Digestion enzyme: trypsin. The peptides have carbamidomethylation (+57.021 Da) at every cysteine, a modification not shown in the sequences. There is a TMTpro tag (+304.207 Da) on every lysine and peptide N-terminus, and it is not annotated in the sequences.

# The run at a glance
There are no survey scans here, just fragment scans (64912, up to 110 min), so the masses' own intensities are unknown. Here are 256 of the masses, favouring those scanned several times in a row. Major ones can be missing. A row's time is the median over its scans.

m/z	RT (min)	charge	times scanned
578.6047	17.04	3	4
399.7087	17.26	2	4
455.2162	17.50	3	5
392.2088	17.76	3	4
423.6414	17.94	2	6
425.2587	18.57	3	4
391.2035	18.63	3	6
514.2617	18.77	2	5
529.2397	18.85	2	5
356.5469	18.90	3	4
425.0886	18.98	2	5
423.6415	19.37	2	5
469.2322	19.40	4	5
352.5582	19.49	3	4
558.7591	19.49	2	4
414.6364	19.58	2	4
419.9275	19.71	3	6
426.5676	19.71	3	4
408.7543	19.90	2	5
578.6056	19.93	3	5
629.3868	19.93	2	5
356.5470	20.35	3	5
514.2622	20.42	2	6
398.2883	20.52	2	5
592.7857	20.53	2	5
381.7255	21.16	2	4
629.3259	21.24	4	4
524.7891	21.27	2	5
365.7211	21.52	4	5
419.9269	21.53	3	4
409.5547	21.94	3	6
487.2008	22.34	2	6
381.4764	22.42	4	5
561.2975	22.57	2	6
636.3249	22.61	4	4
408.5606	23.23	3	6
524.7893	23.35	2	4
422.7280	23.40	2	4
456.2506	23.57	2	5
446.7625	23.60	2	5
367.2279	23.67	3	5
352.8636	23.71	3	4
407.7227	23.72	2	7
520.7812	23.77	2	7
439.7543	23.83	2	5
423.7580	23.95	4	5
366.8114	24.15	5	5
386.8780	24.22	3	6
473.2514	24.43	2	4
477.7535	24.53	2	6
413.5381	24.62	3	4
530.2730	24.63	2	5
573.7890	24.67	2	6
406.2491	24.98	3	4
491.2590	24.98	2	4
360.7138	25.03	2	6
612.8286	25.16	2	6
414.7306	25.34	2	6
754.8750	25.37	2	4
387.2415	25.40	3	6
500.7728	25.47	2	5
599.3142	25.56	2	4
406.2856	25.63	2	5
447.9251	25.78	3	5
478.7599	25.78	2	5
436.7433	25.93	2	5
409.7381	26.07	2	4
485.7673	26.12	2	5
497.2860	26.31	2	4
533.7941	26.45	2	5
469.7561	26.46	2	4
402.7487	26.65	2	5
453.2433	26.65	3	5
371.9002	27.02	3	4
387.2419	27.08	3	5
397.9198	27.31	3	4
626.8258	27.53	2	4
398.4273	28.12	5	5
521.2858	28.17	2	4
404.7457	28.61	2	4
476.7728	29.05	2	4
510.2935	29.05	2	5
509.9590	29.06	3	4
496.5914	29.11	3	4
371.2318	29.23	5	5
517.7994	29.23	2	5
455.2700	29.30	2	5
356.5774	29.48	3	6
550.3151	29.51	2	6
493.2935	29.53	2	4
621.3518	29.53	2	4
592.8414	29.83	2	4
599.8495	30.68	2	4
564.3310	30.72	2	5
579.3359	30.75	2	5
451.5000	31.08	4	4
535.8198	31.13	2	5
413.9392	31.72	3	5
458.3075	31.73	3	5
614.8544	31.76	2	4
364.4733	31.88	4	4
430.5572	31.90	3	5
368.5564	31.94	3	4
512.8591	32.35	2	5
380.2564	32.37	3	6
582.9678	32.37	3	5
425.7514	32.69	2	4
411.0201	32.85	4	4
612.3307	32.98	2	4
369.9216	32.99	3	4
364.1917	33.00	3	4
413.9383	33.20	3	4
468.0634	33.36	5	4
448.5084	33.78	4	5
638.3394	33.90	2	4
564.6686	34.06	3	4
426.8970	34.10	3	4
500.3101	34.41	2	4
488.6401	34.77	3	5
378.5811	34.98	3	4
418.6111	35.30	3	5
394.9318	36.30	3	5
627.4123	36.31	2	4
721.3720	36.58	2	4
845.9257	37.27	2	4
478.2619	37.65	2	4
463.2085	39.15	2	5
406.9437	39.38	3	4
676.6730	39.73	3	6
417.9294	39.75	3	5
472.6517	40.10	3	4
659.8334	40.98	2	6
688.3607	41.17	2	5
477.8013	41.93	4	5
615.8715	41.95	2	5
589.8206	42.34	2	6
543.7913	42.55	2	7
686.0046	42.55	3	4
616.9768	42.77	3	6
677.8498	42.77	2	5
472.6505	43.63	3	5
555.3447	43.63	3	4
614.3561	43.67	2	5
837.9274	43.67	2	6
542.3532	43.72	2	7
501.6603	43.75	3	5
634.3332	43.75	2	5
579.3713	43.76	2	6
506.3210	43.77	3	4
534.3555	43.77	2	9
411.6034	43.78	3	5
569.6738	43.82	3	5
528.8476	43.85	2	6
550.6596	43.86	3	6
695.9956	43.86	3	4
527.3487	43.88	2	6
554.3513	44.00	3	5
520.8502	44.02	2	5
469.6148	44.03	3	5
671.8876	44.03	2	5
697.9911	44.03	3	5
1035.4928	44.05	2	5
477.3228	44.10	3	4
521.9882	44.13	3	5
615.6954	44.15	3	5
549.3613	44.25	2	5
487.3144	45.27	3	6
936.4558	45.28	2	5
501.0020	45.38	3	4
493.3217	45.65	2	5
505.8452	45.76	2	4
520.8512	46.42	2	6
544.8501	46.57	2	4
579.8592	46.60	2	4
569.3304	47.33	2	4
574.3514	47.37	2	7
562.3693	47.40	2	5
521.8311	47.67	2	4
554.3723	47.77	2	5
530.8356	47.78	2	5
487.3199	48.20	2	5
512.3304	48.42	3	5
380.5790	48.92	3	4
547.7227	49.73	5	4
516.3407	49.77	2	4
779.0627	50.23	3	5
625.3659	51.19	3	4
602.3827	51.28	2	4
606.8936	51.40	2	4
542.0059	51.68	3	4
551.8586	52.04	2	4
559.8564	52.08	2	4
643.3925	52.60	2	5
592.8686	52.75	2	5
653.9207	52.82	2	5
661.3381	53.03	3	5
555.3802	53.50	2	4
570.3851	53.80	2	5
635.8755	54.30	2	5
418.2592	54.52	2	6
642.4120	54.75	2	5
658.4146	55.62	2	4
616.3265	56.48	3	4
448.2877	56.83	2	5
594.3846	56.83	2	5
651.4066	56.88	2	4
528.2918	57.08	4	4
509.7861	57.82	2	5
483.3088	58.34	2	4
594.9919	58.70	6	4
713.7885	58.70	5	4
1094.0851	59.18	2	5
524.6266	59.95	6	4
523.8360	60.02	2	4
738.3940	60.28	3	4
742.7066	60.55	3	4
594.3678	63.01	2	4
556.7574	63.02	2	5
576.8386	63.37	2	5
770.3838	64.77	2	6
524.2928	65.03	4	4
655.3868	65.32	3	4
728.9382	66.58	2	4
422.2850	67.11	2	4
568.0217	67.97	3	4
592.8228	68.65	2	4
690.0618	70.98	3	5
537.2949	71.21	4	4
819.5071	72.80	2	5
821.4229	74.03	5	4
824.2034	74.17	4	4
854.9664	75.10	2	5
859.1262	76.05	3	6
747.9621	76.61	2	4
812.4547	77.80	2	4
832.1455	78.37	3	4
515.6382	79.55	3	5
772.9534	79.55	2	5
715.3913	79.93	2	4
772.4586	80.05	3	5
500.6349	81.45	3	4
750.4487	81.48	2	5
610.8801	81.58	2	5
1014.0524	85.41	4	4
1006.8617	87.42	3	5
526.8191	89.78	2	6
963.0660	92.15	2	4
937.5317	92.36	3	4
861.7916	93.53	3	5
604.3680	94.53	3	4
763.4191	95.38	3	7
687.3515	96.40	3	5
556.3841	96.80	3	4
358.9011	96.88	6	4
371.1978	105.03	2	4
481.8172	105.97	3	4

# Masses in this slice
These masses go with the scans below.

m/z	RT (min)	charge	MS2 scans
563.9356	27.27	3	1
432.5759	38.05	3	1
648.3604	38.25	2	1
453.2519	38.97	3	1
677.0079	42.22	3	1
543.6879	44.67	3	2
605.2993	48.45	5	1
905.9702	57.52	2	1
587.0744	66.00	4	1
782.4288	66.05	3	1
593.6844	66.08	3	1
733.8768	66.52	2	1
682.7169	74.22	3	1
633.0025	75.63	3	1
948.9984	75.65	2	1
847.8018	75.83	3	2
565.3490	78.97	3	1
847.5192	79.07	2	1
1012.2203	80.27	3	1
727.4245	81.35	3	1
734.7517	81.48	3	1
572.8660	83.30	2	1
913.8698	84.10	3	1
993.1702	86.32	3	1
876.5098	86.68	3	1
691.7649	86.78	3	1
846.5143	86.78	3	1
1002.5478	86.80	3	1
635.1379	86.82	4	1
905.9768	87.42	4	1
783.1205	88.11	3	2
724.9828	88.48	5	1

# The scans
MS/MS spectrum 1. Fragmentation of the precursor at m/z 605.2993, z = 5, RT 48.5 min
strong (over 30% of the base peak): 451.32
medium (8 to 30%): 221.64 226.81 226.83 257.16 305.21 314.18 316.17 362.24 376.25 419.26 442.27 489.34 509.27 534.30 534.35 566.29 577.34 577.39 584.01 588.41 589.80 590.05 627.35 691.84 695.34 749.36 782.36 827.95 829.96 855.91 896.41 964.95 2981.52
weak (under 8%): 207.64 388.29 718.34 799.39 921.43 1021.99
Identified fragments:
m/z 691.84: y11 2+
m/z 749.36: y12 2+ +D
m/z 855.91: y14 2+ +NV
m/z 921.43: y15 2+ +M
m/z 964.95: y16 2+ +S
m/z 442.27: b1 +H
m/z 221.64: b1 2+
m/z 257.16: b2 2+ +A
m/z 627.35: b3 +N
m/z 314.18: b3 2+
m/z 305.21: whole tag
Possible sequences: {"HANPEQLSMNVDHEQQSLEEARR": "probable"}

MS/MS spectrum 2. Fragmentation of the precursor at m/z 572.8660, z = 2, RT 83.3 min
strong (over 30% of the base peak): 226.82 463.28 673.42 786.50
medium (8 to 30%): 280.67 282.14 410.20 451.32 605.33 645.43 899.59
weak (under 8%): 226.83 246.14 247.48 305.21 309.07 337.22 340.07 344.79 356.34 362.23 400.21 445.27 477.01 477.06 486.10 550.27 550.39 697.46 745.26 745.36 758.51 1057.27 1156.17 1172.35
Identified fragments:
m/z 246.14: y2 +IN
m/z 362.23: b1 +G
m/z 463.28: b2 +T
m/z 673.42: b4 +PL
m/z 786.50: b5 +I
m/z 899.59: b6 +L
m/z 445.27: b2-H2O
m/z 645.43: a4
m/z 758.51: a5
m/z 305.21: whole tag
Possible sequences: {"GTPLILIN": "likely"}

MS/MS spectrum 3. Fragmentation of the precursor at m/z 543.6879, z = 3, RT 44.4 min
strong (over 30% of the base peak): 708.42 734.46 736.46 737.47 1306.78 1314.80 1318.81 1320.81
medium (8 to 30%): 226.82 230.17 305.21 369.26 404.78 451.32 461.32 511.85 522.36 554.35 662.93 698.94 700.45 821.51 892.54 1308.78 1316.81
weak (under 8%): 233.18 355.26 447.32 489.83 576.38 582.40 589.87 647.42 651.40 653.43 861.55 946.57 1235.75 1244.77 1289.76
Identified fragments:
m/z 451.32: y1 +K
m/z 522.36: y2 +A
m/z 651.40: y3 +E
m/z 708.42: y4 +G
m/z 821.51: y5 +I
m/z 892.54: y6 +A
m/z 369.26: b1 2+ +K
m/z 404.78: b2 2+ +A
m/z 461.32: b3 2+ +I
m/z 489.83: b4 2+ +G
m/z 554.35: b5 2+ +E
m/z 589.87: b6 2+ +A
m/z 305.21: whole tag
Possible sequences: {"KAIGEAK": "confident"}

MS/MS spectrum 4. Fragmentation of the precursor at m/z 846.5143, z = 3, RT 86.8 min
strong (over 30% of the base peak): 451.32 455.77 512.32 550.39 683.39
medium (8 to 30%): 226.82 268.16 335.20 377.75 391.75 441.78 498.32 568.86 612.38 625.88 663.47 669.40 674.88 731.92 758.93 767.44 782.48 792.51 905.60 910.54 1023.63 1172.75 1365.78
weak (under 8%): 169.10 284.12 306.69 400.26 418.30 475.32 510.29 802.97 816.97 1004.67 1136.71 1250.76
Identified fragments:
m/z 451.32: y1 +K
m/z 550.39: y2 +V
m/z 663.47: y3 +L
m/z 792.51: y4 +E
m/z 905.60: y5 +L
m/z 1004.67: y6 +V
m/z 1172.75: y8 +PA
m/z 418.30: b1 +I
m/z 475.32: b2 +G
m/z 612.38: b3 +H
m/z 306.69: b3 2+
m/z 669.40: b4 +G
m/z 335.20: b4 2+
m/z 782.48: b5 +I
m/z 391.75: b5 2+
m/z 910.54: b6 +Q
m/z 455.77: b6 2+
m/z 1023.63: b7 +I
m/z 512.32: b7 2+
m/z 1136.71: b8 +I
m/z 568.86: b8 2+
m/z 1250.76: b9 +N
m/z 625.88: b9 2+
m/z 1365.78: b10 +D
m/z 683.39: b10 2+
m/z 731.92: b11 2+ +P
m/z 767.44: b12 2+ +A
m/z 816.97: b13 2+ +V
m/z 674.88: b10-NH3 2+
m/z 758.93: b12-NH3 2+
m/z 169.10: internal-PA
m/z 268.16: internal-PAV
m/z 284.12: internal-DPA
m/z 510.29: internal-PAVLE
Possible sequences: {"IGHGIQIINDPAVLELVK": "confident"}

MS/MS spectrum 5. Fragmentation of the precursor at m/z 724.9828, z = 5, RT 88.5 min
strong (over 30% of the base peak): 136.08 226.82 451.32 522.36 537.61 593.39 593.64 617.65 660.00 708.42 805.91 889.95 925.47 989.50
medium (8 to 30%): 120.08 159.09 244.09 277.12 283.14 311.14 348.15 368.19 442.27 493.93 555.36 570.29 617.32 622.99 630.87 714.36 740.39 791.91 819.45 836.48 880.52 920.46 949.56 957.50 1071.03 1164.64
Identified fragments:
m/z 451.32: y1 +K
m/z 522.36: y2 +A
m/z 593.39: y3 +A
m/z 708.42: y4 +D
m/z 836.48: y5 +Q
m/z 949.56: y6 +L
m/z 442.27: b1 +H
m/z 555.36: b2 +L
m/z 880.52: b5 +PLD
m/z 1164.64: b7 +FH
m/z 740.39: b10 2+ +PM[Oxidation]A
m/z 493.93: b10 3+
m/z 805.91: b11 2+ +M
m/z 537.61: b11 3+
m/z 889.95: b13 2+ +PA
m/z 593.64: b13 3+
m/z 925.47: b14 2+ +A
m/z 617.32: b14 3+
m/z 989.50: b15 2+ +Q
m/z 660.00: b15 3+
m/z 1071.03: b16 2+ +Y
m/z 714.36: b16 3+
m/z 819.45: y5-NH3
m/z 244.09: internal-QD
m/z 277.12: internal-FE
m/z 283.14: internal-YF-CO
m/z 311.14: internal-YF
m/z 348.15: internal-FEA
m/z 368.19: internal-PAAQ
m/z 120.08: immonium F
m/z 136.08: immonium Y
m/z 617.65: b14 3+ isotope
Possible sequences: {"HLPLDFHPM[Oxidation]AMPAAQYFEAIALQDAAK": "probable"}

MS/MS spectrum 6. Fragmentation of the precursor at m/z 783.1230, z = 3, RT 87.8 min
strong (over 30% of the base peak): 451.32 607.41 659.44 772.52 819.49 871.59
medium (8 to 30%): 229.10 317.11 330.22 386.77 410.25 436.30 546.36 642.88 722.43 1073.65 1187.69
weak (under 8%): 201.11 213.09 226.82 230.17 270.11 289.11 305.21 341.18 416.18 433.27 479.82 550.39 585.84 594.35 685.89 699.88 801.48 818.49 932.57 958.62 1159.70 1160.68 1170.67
Identified fragments:
m/z 451.32: y1 +K
m/z 550.39: y2 +V
m/z 607.41: y3 +G
m/z 722.43: y4 +D
m/z 819.49: y5 +P
m/z 410.25: y5 2+
m/z 932.57: y6 +I
m/z 433.27: b2 +GA
m/z 546.36: b3 +L
m/z 659.44: b4 +L
m/z 772.52: b5 +L
m/z 871.59: b6 +V
m/z 958.62: b7 +S
m/z 1073.65: b8 +D
m/z 1187.69: b9 +N
m/z 801.48: y5-H2O
m/z 1170.67: b9-NH3
m/z 1159.70: a9
m/z 201.11: internal-PM-CO
m/z 213.09: internal-PD
m/z 229.10: internal-PM
m/z 270.11: internal-PDG
m/z 317.11: internal-SDN
m/z 416.18: internal-VSDN
m/z 305.21: whole tag
Possible sequences: {"GALLLVSDNPMIPDGVK": "confident"}

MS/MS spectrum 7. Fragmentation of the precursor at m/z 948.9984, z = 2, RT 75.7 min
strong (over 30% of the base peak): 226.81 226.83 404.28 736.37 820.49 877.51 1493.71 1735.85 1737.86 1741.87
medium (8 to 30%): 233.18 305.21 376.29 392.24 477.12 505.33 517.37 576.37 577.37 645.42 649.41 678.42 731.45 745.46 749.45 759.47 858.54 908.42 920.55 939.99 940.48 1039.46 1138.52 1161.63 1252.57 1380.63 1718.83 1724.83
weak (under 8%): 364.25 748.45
Identified fragments:
m/z 736.37: y6
m/z 908.42: y8 +GD
m/z 1039.46: y9 +M
m/z 1138.52: y10 +V
m/z 1252.57: y11 +N
m/z 1380.63: y12 +Q
m/z 1493.71: y13 +L
m/z 404.28: b1 +V
m/z 517.37: b2 +L
m/z 645.42: b3 +Q
m/z 759.47: b4 +N
m/z 858.54: b5 +V
m/z 1161.63: b8 +MGD
m/z 376.29: a1
m/z 939.99: prec-H2O 2+
m/z 940.48: prec-NH3 2+
m/z 305.21: whole tag
Possible sequences: {"VLQNVMGDGNNYLR": "confident"}

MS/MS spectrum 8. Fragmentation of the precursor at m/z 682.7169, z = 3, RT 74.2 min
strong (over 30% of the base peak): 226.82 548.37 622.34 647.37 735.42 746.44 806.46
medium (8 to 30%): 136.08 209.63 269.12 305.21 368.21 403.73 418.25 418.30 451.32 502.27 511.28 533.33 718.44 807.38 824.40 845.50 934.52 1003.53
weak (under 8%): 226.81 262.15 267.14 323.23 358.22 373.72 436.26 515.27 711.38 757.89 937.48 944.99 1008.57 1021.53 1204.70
Identified fragments: no ion series assigned
Possible sequences: not identified

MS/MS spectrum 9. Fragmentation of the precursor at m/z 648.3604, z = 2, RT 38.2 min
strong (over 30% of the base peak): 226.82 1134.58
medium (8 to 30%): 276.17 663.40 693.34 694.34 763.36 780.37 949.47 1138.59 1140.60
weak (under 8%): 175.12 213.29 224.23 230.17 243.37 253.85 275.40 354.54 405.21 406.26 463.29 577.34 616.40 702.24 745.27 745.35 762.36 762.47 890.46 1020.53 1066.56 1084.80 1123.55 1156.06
Identified fragments:
m/z 175.12: y1 +R
m/z 276.17: y2 +T
m/z 405.21: y3 +E
m/z 890.46: y8
m/z 406.26: b1 +T
m/z 663.40: b4 +SAV
m/z 762.47: b5 +V
Possible sequences: {"TSAVVEETR": "confident"}

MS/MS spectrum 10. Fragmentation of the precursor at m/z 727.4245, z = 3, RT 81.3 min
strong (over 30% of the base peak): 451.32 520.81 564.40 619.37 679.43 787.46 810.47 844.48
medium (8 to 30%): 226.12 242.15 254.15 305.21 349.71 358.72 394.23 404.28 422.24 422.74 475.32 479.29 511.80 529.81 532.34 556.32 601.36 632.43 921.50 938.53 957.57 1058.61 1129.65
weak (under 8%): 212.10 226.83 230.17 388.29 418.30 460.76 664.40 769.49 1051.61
Identified fragments:
m/z 451.32: y1 +K
m/z 564.40: y2 +I
m/z 679.43: y3 +D
m/z 810.47: y4 +M
m/z 938.53: y5 +Q
m/z 1051.61: y6 +L
m/z 404.28: b1 +V
m/z 475.32: b2 +A
m/z 532.34: b3 +G
m/z 619.37: b4 +S
m/z 787.46: b6 +PA
m/z 844.48: b7 +G
m/z 957.57: b8 +I
m/z 1058.61: b9 +T
m/z 1129.65: b10 +A
m/z 921.50: y5-NH3
m/z 460.76: y5-H2O 2+
m/z 601.36: b4-H2O
m/z 226.12: internal-PAG
m/z 242.15: internal-LQ
m/z 305.21: whole tag
Possible sequences: {"VAGSPAGITALQMDIK": "confident"}

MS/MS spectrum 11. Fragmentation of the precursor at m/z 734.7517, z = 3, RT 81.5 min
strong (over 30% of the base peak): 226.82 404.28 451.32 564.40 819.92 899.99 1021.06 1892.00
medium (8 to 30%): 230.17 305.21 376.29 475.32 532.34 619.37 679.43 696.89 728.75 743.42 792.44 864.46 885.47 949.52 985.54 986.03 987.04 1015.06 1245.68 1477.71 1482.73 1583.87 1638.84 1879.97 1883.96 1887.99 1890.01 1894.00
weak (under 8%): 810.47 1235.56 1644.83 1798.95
Identified fragments: no ion series assigned
Possible sequences: no reliable match

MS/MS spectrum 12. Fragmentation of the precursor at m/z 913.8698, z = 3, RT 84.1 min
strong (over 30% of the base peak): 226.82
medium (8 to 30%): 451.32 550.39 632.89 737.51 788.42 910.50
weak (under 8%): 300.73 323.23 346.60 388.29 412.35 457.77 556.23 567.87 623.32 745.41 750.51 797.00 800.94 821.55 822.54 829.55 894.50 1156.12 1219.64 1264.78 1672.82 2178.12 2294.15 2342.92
Identified fragments:
m/z 451.32: y1 +K
m/z 550.39: y2 +V
m/z 750.51: y4 +TV
m/z 821.55: y5 +A
m/z 737.51: b1 +K
m/z 1264.78: b5
m/z 632.89: b5 2+
m/z 910.50: b10 2+
m/z 556.23: internal-PDEVD
Possible sequences: {"KPWIMPDEVDVATVVK": "probable"}

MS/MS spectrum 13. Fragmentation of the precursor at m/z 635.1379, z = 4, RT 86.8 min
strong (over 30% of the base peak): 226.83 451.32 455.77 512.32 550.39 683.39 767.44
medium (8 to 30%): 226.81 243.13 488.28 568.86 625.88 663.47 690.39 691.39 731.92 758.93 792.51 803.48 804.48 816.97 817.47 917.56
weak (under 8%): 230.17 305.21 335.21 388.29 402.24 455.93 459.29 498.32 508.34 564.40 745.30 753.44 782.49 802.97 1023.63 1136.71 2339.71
The same neutral mass as scan 4, in a different charge state and at about the same time. Recurring here: scan 4's b10 2+, b11 2+, b12 2+, b13 2+, y1, y2, y3 and y4.
Identified fragments:
m/z 451.32: y1 +K
m/z 550.39: y2 +V
m/z 663.47: y3 +L
m/z 792.51: y4 +E
m/z 335.21: b4 2+
m/z 782.49: b5 +I
m/z 455.77: b6 2+ +Q
m/z 1023.63: b7 +I
m/z 512.32: b7 2+
m/z 1136.71: b8 +I
m/z 568.86: b8 2+
m/z 625.88: b9 2+ +N
m/z 683.39: b10 2+ +D
m/z 731.92: b11 2+ +P
m/z 767.44: b12 2+ +A
m/z 816.97: b13 2+ +V
m/z 758.93: b12-NH3 2+
m/z 243.13: internal-LE
m/z 305.21: whole tag
m/z 817.47: b13 2+ isotope
Possible sequences: {"IGHGIQIINDPAVLELVK": "confident"}

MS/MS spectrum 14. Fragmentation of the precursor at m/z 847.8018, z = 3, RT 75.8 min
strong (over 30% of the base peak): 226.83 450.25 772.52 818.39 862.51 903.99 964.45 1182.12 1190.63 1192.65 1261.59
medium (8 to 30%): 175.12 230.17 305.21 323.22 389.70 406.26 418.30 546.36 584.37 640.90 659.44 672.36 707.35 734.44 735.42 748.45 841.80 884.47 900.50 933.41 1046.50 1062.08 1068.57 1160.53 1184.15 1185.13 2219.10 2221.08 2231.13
Identified fragments:
m/z 175.12: y1 +R
m/z 818.39: y6
m/z 933.41: y7 +D
m/z 1046.50: y8 +I
m/z 1160.53: y9 +N
m/z 1261.59: y10 +T
m/z 903.99: y12 2+ +KL
m/z 1068.57: y15 2+ +LTD
m/z 406.26: b1 +T
m/z 735.42: b4 +LTD
m/z 584.37: b5 2+ +K
m/z 640.90: b6 2+ +L
m/z 748.45: b8 2+ +TN
m/z 862.51: b10 2+ +ID
m/z 1184.15: b15 2+
m/z 841.80: prec-H2O 3+
m/z 305.21: whole tag
Possible sequences: {"TLTDKLTNIDNTWNQR": "confident"}

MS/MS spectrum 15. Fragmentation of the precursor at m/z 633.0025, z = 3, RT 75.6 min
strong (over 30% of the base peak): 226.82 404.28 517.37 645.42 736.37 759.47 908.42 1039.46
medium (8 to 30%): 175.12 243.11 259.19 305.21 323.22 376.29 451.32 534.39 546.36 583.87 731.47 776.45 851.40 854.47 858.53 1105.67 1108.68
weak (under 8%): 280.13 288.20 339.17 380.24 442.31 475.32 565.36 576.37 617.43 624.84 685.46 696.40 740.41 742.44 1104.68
The same neutral mass as scan 7, at another charge and at about the same time. The peaks in common include scan 7's b1, b2, b3, b4, b5, y6, y8 and y9.
Identified fragments:
m/z 175.12: y1 +R
m/z 288.20: y2 +L
m/z 736.37: y6
m/z 851.40: y7 +D
m/z 908.42: y8 +G
m/z 1039.46: y9 +M
m/z 404.28: b1 +V
m/z 517.37: b2 +L
m/z 645.42: b3 +Q
m/z 759.47: b4 +N
m/z 858.53: b5 +V
m/z 742.44: b4-NH3
m/z 376.29: a1
m/z 617.43: a3
m/z 731.47: a4
m/z 243.11: internal-QN
m/z 305.21: whole tag
Possible sequences: {"VLQNVMGDGNNYLR": "confident"}

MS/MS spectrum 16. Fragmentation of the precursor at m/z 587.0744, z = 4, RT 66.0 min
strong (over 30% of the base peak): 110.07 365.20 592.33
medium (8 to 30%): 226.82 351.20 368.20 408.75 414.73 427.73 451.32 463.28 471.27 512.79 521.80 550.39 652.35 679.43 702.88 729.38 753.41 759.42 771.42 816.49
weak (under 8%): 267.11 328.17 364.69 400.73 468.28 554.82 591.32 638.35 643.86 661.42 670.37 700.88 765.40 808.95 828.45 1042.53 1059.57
Identified fragments:
m/z 451.32: y1 +K
m/z 550.39: y2 +V
m/z 679.43: y3 +E
m/z 816.49: y4 +H
m/z 408.75: y4 2+
m/z 1059.57: y6 +NE
m/z 652.35: y8 2+ +ML
m/z 702.88: y9 2+ +T
m/z 759.42: y10 2+ +L
m/z 808.95: y11 2+ +V
m/z 463.28: b2 +SA
m/z 592.33: b3 +E
m/z 729.38: b4 +H
m/z 365.20: b4 2+
m/z 828.45: b5 +V
m/z 414.73: b5 2+
m/z 471.27: b6 2+ +L
m/z 521.80: b7 2+ +T
m/z 643.86: b9 2+ +ML
m/z 700.88: b10 2+ +N
m/z 765.40: b11 2+ +E
m/z 661.42: y3-H2O
m/z 512.79: b7-H2O 2+
m/z 267.11: internal-EH
m/z 110.07: immonium H
Possible sequences: {"SAEHVLTMLNEHEVK": "confident"}

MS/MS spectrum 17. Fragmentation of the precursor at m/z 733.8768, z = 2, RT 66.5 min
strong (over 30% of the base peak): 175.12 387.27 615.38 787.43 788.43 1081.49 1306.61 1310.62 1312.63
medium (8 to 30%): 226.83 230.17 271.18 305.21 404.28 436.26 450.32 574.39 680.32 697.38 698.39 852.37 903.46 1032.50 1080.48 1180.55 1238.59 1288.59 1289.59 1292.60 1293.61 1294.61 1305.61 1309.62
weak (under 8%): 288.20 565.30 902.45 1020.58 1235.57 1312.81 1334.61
Identified fragments:
m/z 175.12: y1 +R
m/z 288.20: y2 +L
m/z 387.27: y3 +V
m/z 615.38: y5 +LD
m/z 787.43: y7 +GD
m/z 902.45: y8 +D
m/z 436.26: b1 +M
m/z 565.30: b2 +E
m/z 680.32: b3 +D
m/z 852.37: b5 +GD
m/z 1080.48: b7 +LD
m/z 271.18: y2-NH3
m/z 305.21: whole tag
Possible sequences: {"MEDGDLDVLR": "confident"}

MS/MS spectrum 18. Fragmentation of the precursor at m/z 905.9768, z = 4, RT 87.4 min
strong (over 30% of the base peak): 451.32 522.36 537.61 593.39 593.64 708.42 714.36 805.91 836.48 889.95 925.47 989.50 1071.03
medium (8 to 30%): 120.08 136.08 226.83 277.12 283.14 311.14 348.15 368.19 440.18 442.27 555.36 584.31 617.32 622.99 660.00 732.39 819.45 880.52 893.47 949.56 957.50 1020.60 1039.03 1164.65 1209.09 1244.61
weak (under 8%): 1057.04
Same neutral mass as scan 5, in a different charge state. A modification may sit on another residue here, which would move the fragments between the two sites. Shared peaks include that scan's b16 2+, b16 3+, y1, y2, y3, y4, y5 and y6.
Identified fragments:
m/z 451.32: y1 +K
m/z 522.36: y2 +A
m/z 593.39: y3 +A
m/z 708.42: y4 +D
m/z 836.48: y5 +Q
m/z 949.56: y6 +L
m/z 1020.60: y7 +A
m/z 442.27: b1 +H
m/z 555.36: b2 +L
m/z 880.52: b5 +PLD
m/z 1164.65: b7 +FH
m/z 732.39: b10 2+ +PMA
m/z 805.91: b11 2+ +M[Oxidation]
m/z 537.61: b11 3+
m/z 889.95: b13 2+ +PA
m/z 593.64: b13 3+
m/z 925.47: b14 2+ +A
m/z 617.32: b14 3+
m/z 989.50: b15 2+ +Q
m/z 660.00: b15 3+
m/z 1071.03: b16 2+ +Y
m/z 714.36: b16 3+
m/z 1209.09: b18 2+ +FE
m/z 1244.61: b19 2+ +A
m/z 819.45: y5-NH3
m/z 277.12: internal-FE
m/z 283.14: internal-YF-CO
m/z 311.14: internal-YF
m/z 348.15: internal-FEA
m/z 368.19: internal-PAAQ
m/z 440.18: internal-YFE
m/z 120.08: immonium F
m/z 136.08: immonium Y
Possible sequences: {"HLPLDFHPMAM[Oxidation]PAAQYFEAIALQDAAK": "probable"}

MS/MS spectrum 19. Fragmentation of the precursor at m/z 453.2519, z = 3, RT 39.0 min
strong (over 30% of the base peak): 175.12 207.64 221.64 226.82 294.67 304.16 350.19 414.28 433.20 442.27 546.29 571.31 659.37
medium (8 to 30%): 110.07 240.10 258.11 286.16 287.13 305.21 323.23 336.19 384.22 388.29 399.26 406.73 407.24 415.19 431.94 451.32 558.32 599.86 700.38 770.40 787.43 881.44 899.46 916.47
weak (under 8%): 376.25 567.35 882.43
Identified fragments:
m/z 175.12: y1 +R
m/z 304.16: y2 +E
m/z 433.20: y3 +Q[Deamidated]
m/z 546.29: y4 +L
m/z 659.37: y5 +L
m/z 787.43: y6 +Q
m/z 916.47: y7 +E
m/z 442.27: b1 +H
m/z 221.64: b1 2+
m/z 571.31: b2 +E
m/z 286.16: b2 2+
m/z 350.19: b3 2+ +Q
m/z 406.73: b4 2+ +L
m/z 287.13: y2-NH3
m/z 415.19: y3-H2O
m/z 770.40: y6-NH3
m/z 414.28: a1
m/z 240.10: internal-EQ-H2O
m/z 258.11: internal-EQ
m/z 110.07: immonium H
m/z 305.21: whole tag
m/z 407.24: b4 2+ isotope
Possible sequences: {"HEQLLQ[Deamidated]ER": "confident"}

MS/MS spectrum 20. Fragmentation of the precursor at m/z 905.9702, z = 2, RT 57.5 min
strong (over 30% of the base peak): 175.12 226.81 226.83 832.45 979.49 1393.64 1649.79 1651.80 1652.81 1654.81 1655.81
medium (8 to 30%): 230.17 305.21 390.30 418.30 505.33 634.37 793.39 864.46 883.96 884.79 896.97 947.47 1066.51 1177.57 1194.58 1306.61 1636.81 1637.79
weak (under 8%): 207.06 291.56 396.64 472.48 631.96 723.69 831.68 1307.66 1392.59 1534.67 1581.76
Identified fragments:
m/z 175.12: y1 +R
m/z 832.45: y7
m/z 947.47: y8 +D
m/z 1177.57: y10 +TE
m/z 1306.61: y11 +E
m/z 1393.64: y12 +S
m/z 418.30: b1 +L
m/z 505.33: b2 +S
m/z 634.37: b3 +E
m/z 864.46: b5 +TE
m/z 979.49: b6 +D
m/z 1066.51: b7 +S
m/z 1194.58: b8 +Q
m/z 1307.66: b9 +I
m/z 1636.81: b12 +TLD
m/z 390.30: a1
m/z 896.97: prec-H2O 2+
m/z 305.21: whole tag
Possible sequences: {"LSETEDSQITLDR": "confident"}

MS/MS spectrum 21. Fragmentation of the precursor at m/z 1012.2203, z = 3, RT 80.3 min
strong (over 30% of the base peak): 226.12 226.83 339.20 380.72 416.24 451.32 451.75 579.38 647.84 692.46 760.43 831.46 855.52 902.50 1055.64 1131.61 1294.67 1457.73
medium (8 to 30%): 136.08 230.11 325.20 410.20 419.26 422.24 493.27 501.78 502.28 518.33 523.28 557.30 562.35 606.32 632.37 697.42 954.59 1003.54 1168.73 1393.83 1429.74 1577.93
Identified fragments:
m/z 451.32: y1 +K
m/z 579.38: y2 +Q
m/z 692.46: y3 +L
m/z 855.52: y4 +Y
m/z 954.59: y5 +V
m/z 1055.64: y6 +T
m/z 1168.73: y7 +I
m/z 1393.83: y9 +PQ
m/z 697.42: y9 2+
m/z 1577.93: y11 +PS
m/z 419.26: b1 +N
m/z 518.33: b2 +V
m/z 632.37: b3 +N
m/z 760.43: b4 +Q
m/z 831.46: b5 +A
m/z 902.50: b6 +A
m/z 1003.54: b7 +T
m/z 1131.61: b8 +Q
m/z 1294.67: b9 +Y
m/z 1457.73: b10 +Y
m/z 562.35: y2-NH3
m/z 1429.74: a10
m/z 226.12: internal-PQ
m/z 230.11: internal-TQ
m/z 339.20: internal-PQI
m/z 410.20: internal-PSPQ
m/z 523.28: internal-PSPQI
m/z 136.08: immonium Y
Possible sequences: {"NVNQAATQYYPSPQITVYLQK": "confident"}

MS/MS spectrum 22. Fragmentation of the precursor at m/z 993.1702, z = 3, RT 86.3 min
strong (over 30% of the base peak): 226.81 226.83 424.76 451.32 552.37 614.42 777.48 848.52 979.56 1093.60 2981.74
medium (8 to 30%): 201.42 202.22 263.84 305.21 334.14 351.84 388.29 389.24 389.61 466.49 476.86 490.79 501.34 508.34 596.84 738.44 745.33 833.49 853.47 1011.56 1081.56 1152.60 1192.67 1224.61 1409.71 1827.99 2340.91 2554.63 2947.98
Identified fragments:
m/z 451.32: y1 +K
m/z 552.37: y2 +T
m/z 738.44: y3 +W
m/z 853.47: y4 +D
m/z 1081.56: y7 +GGN
m/z 1152.60: y8 +A
m/z 501.34: b2 +PV
m/z 614.42: b3 +L
m/z 777.48: b4 +Y
m/z 848.52: b5 +A
m/z 979.56: b6 +M
m/z 1093.60: b7 +N
m/z 1192.67: b8 +V
m/z 334.14: internal-ADF
m/z 305.21: whole tag
Possible sequences: {"PVLYAMNVNDADFAAGGNDWTK": "confident"}

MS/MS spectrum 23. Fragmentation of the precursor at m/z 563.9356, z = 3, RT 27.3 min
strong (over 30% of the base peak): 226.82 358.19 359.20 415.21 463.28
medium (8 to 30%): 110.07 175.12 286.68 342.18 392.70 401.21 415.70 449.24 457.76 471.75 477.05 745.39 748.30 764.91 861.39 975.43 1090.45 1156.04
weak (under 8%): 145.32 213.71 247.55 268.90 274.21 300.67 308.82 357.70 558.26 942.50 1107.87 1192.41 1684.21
Identified fragments:
m/z 175.12: y1 +R
m/z 359.20: y3 +PS
m/z 748.30: y6 +CND
m/z 861.39: y7 +L
m/z 975.43: y8 +N
m/z 1090.45: y9 +D
m/z 463.28: b2 +TG
m/z 300.67: b3 2+ +H
m/z 358.19: b4 2+ +D
m/z 415.21: b5 2+ +N
m/z 942.50: b6 +L
m/z 471.75: b6 2+
m/z 342.18: y3-NH3
m/z 558.26: prec-NH3 3+
m/z 110.07: immonium H
Possible sequences: {"TGHDNLCNDPSR": "confident"}

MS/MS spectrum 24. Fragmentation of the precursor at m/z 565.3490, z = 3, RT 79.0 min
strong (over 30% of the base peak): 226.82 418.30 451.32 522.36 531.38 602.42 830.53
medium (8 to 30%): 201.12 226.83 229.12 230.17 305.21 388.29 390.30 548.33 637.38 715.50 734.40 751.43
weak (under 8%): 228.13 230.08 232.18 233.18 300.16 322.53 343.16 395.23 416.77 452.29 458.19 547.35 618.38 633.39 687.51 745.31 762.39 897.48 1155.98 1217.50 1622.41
Identified fragments:
m/z 451.32: y1 +K
m/z 522.36: y2 +A
m/z 637.38: y3 +D
m/z 751.43: y4 +N
m/z 418.30: b1 +I
m/z 531.38: b2 +I
m/z 602.42: b3 +A
m/z 715.50: b4 +I
m/z 830.53: b5 +D
m/z 734.40: y4-NH3
m/z 390.30: a1
m/z 687.51: a4
m/z 201.12: internal-ID-CO
m/z 228.13: internal-IN
m/z 229.12: internal-ID
m/z 230.08: internal-ND
m/z 300.16: internal-AID
m/z 343.16: internal-DIN
m/z 458.19: internal-DIND
m/z 305.21: whole tag
Possible sequences: {"IIAIDINDAK": "confident"}

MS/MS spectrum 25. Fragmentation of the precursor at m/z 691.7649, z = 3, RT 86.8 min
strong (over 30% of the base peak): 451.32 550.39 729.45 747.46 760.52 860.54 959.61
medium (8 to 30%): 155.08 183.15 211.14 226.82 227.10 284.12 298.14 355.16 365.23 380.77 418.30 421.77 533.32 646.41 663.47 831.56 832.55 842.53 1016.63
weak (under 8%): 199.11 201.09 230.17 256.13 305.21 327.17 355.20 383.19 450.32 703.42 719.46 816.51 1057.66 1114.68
Identified fragments:
m/z 451.32: y1 +K
m/z 550.39: y2 +V
m/z 663.47: y3 +L
m/z 760.52: y4 +P
m/z 380.77: y4 2+
m/z 831.56: y5 +A
m/z 1057.66: y7 +PE
m/z 1114.68: y8 +G
m/z 418.30: b1 +I
m/z 533.32: b2 +D
m/z 646.41: b3 +L
m/z 747.46: b4 +T
m/z 860.54: b5 +I
m/z 959.61: b6 +V
m/z 1016.63: b7 +G
m/z 729.45: b4-H2O
m/z 842.53: b5-H2O
m/z 719.46: a4
m/z 832.55: a5
m/z 155.08: internal-GP
m/z 183.15: internal-PL-CO
m/z 199.11: internal-PE-CO
m/z 201.09: internal-EA
m/z 211.14: internal-PL
m/z 227.10: internal-PE
m/z 284.12: internal-GPE
m/z 298.14: internal-PEA
m/z 355.16: internal-GPEA
m/z 383.19: internal-VGPE
m/z 305.21: whole tag
Possible sequences: {"IDLTIVGPEAPLVK": "confident"}

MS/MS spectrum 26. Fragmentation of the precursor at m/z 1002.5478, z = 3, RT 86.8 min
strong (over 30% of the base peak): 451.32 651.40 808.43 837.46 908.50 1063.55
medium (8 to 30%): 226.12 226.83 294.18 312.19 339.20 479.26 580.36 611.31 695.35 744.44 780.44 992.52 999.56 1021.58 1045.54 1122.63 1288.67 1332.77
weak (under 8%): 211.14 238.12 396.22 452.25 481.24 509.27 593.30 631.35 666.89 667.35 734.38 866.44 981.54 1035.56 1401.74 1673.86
Identified fragments:
m/z 451.32: y1 +K
m/z 580.36: y2 +E
m/z 651.40: y3 +A
m/z 780.44: y4 +E
m/z 837.46: y5 +G
m/z 908.50: y6 +A
m/z 1021.58: y7 +I
m/z 1122.63: y8 +T
m/z 1332.77: y10 +PL
m/z 666.89: y10 2+
m/z 452.25: b1 +M[Oxidation]
m/z 509.27: b2 +G
m/z 695.35: b3 +W
m/z 808.43: b4 +L
m/z 992.52: b6 +PS
m/z 1063.55: b7 +A
m/z 1288.67: b9 +PQ
m/z 1401.74: b10 +L
m/z 1673.86: b13 +GTN
m/z 631.35: b3-CH4SO
m/z 744.44: b4-CH4SO
m/z 999.56: b7-CH4SO
m/z 1045.54: b7-H2O
m/z 1035.56: a7
m/z 211.14: internal-LP
m/z 226.12: internal-PQ
m/z 294.18: internal-PLT-H2O
m/z 312.19: internal-PLT
m/z 339.20: internal-PQL
m/z 396.22: internal-PQLG
m/z 481.24: internal-PSAPQ
m/z 611.31: internal-PQLGTN
Possible sequences: {"M[Oxidation]GWLPSAPQLGTNPLTIAGEAEK": "confident"}

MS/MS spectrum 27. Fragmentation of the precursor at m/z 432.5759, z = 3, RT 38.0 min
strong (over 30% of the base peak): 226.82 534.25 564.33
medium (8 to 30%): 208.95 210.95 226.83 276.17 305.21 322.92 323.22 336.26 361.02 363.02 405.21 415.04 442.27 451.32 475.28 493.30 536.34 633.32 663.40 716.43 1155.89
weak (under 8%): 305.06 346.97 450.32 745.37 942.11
The same neutral mass as scan 9, in a different charge state and at about the same time. Shared peaks include that scan's b4, y2 and y3.
Identified fragments:
m/z 276.17: y2 +TR
m/z 405.21: y3 +E
m/z 534.25: y4 +E
m/z 633.32: y5 +V
m/z 493.30: b2 +TS
m/z 564.33: b3 +A
m/z 663.40: b4 +V
m/z 475.28: b2-H2O
m/z 536.34: a3
m/z 305.21: whole tag
Possible sequences: {"TSAVVEETR": "confident"}

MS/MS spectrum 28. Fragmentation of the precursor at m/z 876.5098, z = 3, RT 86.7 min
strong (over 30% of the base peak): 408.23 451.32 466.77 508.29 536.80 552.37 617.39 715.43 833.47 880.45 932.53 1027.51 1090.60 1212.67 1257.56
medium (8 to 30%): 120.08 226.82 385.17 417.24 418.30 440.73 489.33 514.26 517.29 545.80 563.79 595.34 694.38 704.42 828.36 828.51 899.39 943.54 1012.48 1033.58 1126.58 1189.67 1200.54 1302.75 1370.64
Identified fragments:
m/z 451.32: y1 +K
m/z 552.37: y2 +T
m/z 715.43: y3 +Y
m/z 828.51: y4 +L
m/z 943.54: y5 +D
m/z 1212.67: y8 +PTA
m/z 418.30: b1 +L
m/z 489.33: b2 +A
m/z 617.39: b3 +Q
m/z 704.42: b4 +S
m/z 833.47: b5 +E
m/z 932.53: b6 +V
m/z 1033.58: b7 +T
m/z 1090.60: b8 +G
m/z 1189.67: b9 +V
m/z 1302.75: b10 +L
m/z 385.17: internal-PTAD
Possible sequences: {"LAQSEVTGVLLPTADLYTK": "confident"}
Probable second peptide in the scan: AFGGGADFVMLGGMLAGHEESGGR, charge 3, m/z 876.43; its peaks: b5 694.38, y8 828.36, b7 880.45, y9 899.39, y10 1012.48, b8 1027.51, b9 1126.58, y12 1200.54, y13 1257.56, y14 1370.64

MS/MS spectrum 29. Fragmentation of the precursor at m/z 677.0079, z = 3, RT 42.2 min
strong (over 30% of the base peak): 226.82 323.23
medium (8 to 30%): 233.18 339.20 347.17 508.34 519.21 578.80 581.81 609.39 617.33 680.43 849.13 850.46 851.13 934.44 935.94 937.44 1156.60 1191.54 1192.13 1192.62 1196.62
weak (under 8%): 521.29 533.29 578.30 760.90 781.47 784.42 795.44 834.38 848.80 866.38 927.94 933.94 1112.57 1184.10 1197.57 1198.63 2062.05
Identified fragments: no ion series assigned
Possible sequences: unidentified

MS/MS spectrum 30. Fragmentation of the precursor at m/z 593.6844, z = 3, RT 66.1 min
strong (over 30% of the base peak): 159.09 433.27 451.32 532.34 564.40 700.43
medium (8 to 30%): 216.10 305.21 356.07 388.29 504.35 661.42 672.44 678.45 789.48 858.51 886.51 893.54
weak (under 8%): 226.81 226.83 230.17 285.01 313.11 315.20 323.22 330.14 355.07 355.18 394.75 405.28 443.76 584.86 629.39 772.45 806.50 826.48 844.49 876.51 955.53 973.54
Identified fragments:
m/z 451.32: y1 +K
m/z 564.40: y2 +L
m/z 678.45: y3 +N
m/z 806.50: y4 +Q
m/z 893.54: y5 +S
m/z 433.27: b1 +Q
m/z 532.34: b2 +V
m/z 629.39: b3 +P
m/z 700.43: b4 +A
m/z 886.51: b5 +W
m/z 973.54: b6 +S
m/z 661.42: y3-NH3
m/z 789.48: y4-NH3
m/z 876.51: y5-NH3
m/z 955.53: b6-H2O
m/z 405.28: a1
m/z 504.35: a2
m/z 672.44: a4
m/z 858.51: a5
m/z 216.10: internal-SQ
m/z 330.14: internal-SQN
m/z 355.18: internal-PAW
m/z 159.09: immonium W
m/z 305.21: whole tag
Possible sequences: {"QVPAWSQNLK": "confident"}

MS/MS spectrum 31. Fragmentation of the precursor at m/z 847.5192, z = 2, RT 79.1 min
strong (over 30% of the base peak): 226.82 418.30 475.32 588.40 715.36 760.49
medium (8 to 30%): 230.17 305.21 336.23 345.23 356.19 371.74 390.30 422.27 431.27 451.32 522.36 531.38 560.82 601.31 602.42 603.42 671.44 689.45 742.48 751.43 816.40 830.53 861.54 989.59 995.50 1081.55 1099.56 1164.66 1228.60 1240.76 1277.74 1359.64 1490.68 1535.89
The same neutral mass as scan 24, at another charge and at about the same time. The peaks in common include that scan's b1, b2, b3, b5, y1, y2 and y4.
Identified fragments:
m/z 451.32: y1 +K
m/z 522.36: y2 +A
m/z 751.43: y4 +ND
m/z 418.30: b1 +I
m/z 531.38: b2 +I
m/z 602.42: b3 +A
m/z 830.53: b5 +ID
m/z 390.30: a1
m/z 305.21: whole tag
Possible sequences: {"IIAIDINDAK": "confident"}

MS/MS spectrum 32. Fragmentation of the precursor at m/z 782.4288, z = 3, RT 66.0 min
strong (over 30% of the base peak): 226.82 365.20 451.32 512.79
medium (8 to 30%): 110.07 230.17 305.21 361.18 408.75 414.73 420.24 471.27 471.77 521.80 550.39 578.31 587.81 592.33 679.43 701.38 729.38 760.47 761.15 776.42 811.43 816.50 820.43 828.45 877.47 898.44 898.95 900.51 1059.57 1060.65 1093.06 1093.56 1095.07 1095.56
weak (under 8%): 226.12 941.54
The same neutral mass as scan 16, in a different charge state and at about the same time. Shared peaks include that scan's b5 2+, b6 2+, b7 2+, y1, y2, y3, y4 2+ and y6.
Identified fragments:
m/z 451.32: y1 +K
m/z 550.39: y2 +V
m/z 679.43: y3 +E
m/z 408.75: y4 2+ +H
m/z 1059.57: y6 +NE
m/z 592.33: b3 +SAE
m/z 729.38: b4 +H
m/z 365.20: b4 2+
m/z 828.45: b5 +V
m/z 414.73: b5 2+
m/z 941.54: b6 +L
m/z 471.27: b6 2+
m/z 521.80: b7 2+ +T
m/z 898.44: b13 2+
m/z 512.79: b7-H2O 2+
m/z 578.31: b8-H2O 2+
m/z 701.38: a4
m/z 776.42: prec-H2O 3+
m/z 110.07: immonium H
m/z 305.21: whole tag
m/z 898.95: b13 2+ isotope
Possible sequences: {"SAEHVLTMLNEHEVK": "confident"}

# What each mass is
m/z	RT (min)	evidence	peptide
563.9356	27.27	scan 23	TGHDNLCNDPSR
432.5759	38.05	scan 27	TSAVVEETR
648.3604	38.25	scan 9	TSAVVEETR
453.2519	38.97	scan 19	HEQLLQ[Deamidated]ER
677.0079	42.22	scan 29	unlabelled
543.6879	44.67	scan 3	KAIGEAK
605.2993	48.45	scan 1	HANPEQLSMNVDHEQQSLEEARR
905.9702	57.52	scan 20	LSETEDSQITLDR
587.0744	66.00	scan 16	SAEHVLTMLNEHEVK
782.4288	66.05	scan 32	SAEHVLTMLNEHEVK
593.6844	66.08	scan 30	QVPAWSQNLK
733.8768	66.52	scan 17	MEDGDLDVLR
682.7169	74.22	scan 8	unlabelled
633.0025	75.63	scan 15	VLQNVMGDGNNYLR
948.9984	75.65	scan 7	VLQNVMGDGNNYLR
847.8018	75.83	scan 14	TLTDKLTNIDNTWNQR
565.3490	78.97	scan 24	IIAIDINDAK
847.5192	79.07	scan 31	IIAIDINDAK
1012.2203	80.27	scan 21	NVNQAATQYYPSPQITVYLQK
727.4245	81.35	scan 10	VAGSPAGITALQMDIK
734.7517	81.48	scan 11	unlabelled
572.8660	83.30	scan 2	GTPLILIN (uncertain)
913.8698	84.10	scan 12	KPWIMPDEVDVATVVK
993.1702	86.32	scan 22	PVLYAMNVNDADFAAGGNDWTK
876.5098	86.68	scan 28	LAQSEVTGVLLPTADLYTK
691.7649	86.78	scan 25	IDLTIVGPEAPLVK
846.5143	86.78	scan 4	IGHGIQIINDPAVLELVK
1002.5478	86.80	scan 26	M[Oxidation]GWLPSAPQLGTNPLTIAGEAEK
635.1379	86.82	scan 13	IGHGIQIINDPAVLELVK
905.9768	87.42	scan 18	HLPLDFHPMAM[Oxidation]PAAQYFEAIALQDAAK
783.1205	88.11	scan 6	GALLLVSDNPMIPDGVK
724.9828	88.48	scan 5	HLPLDFHPM[Oxidation]AMPAAQYFEAIALQDAAK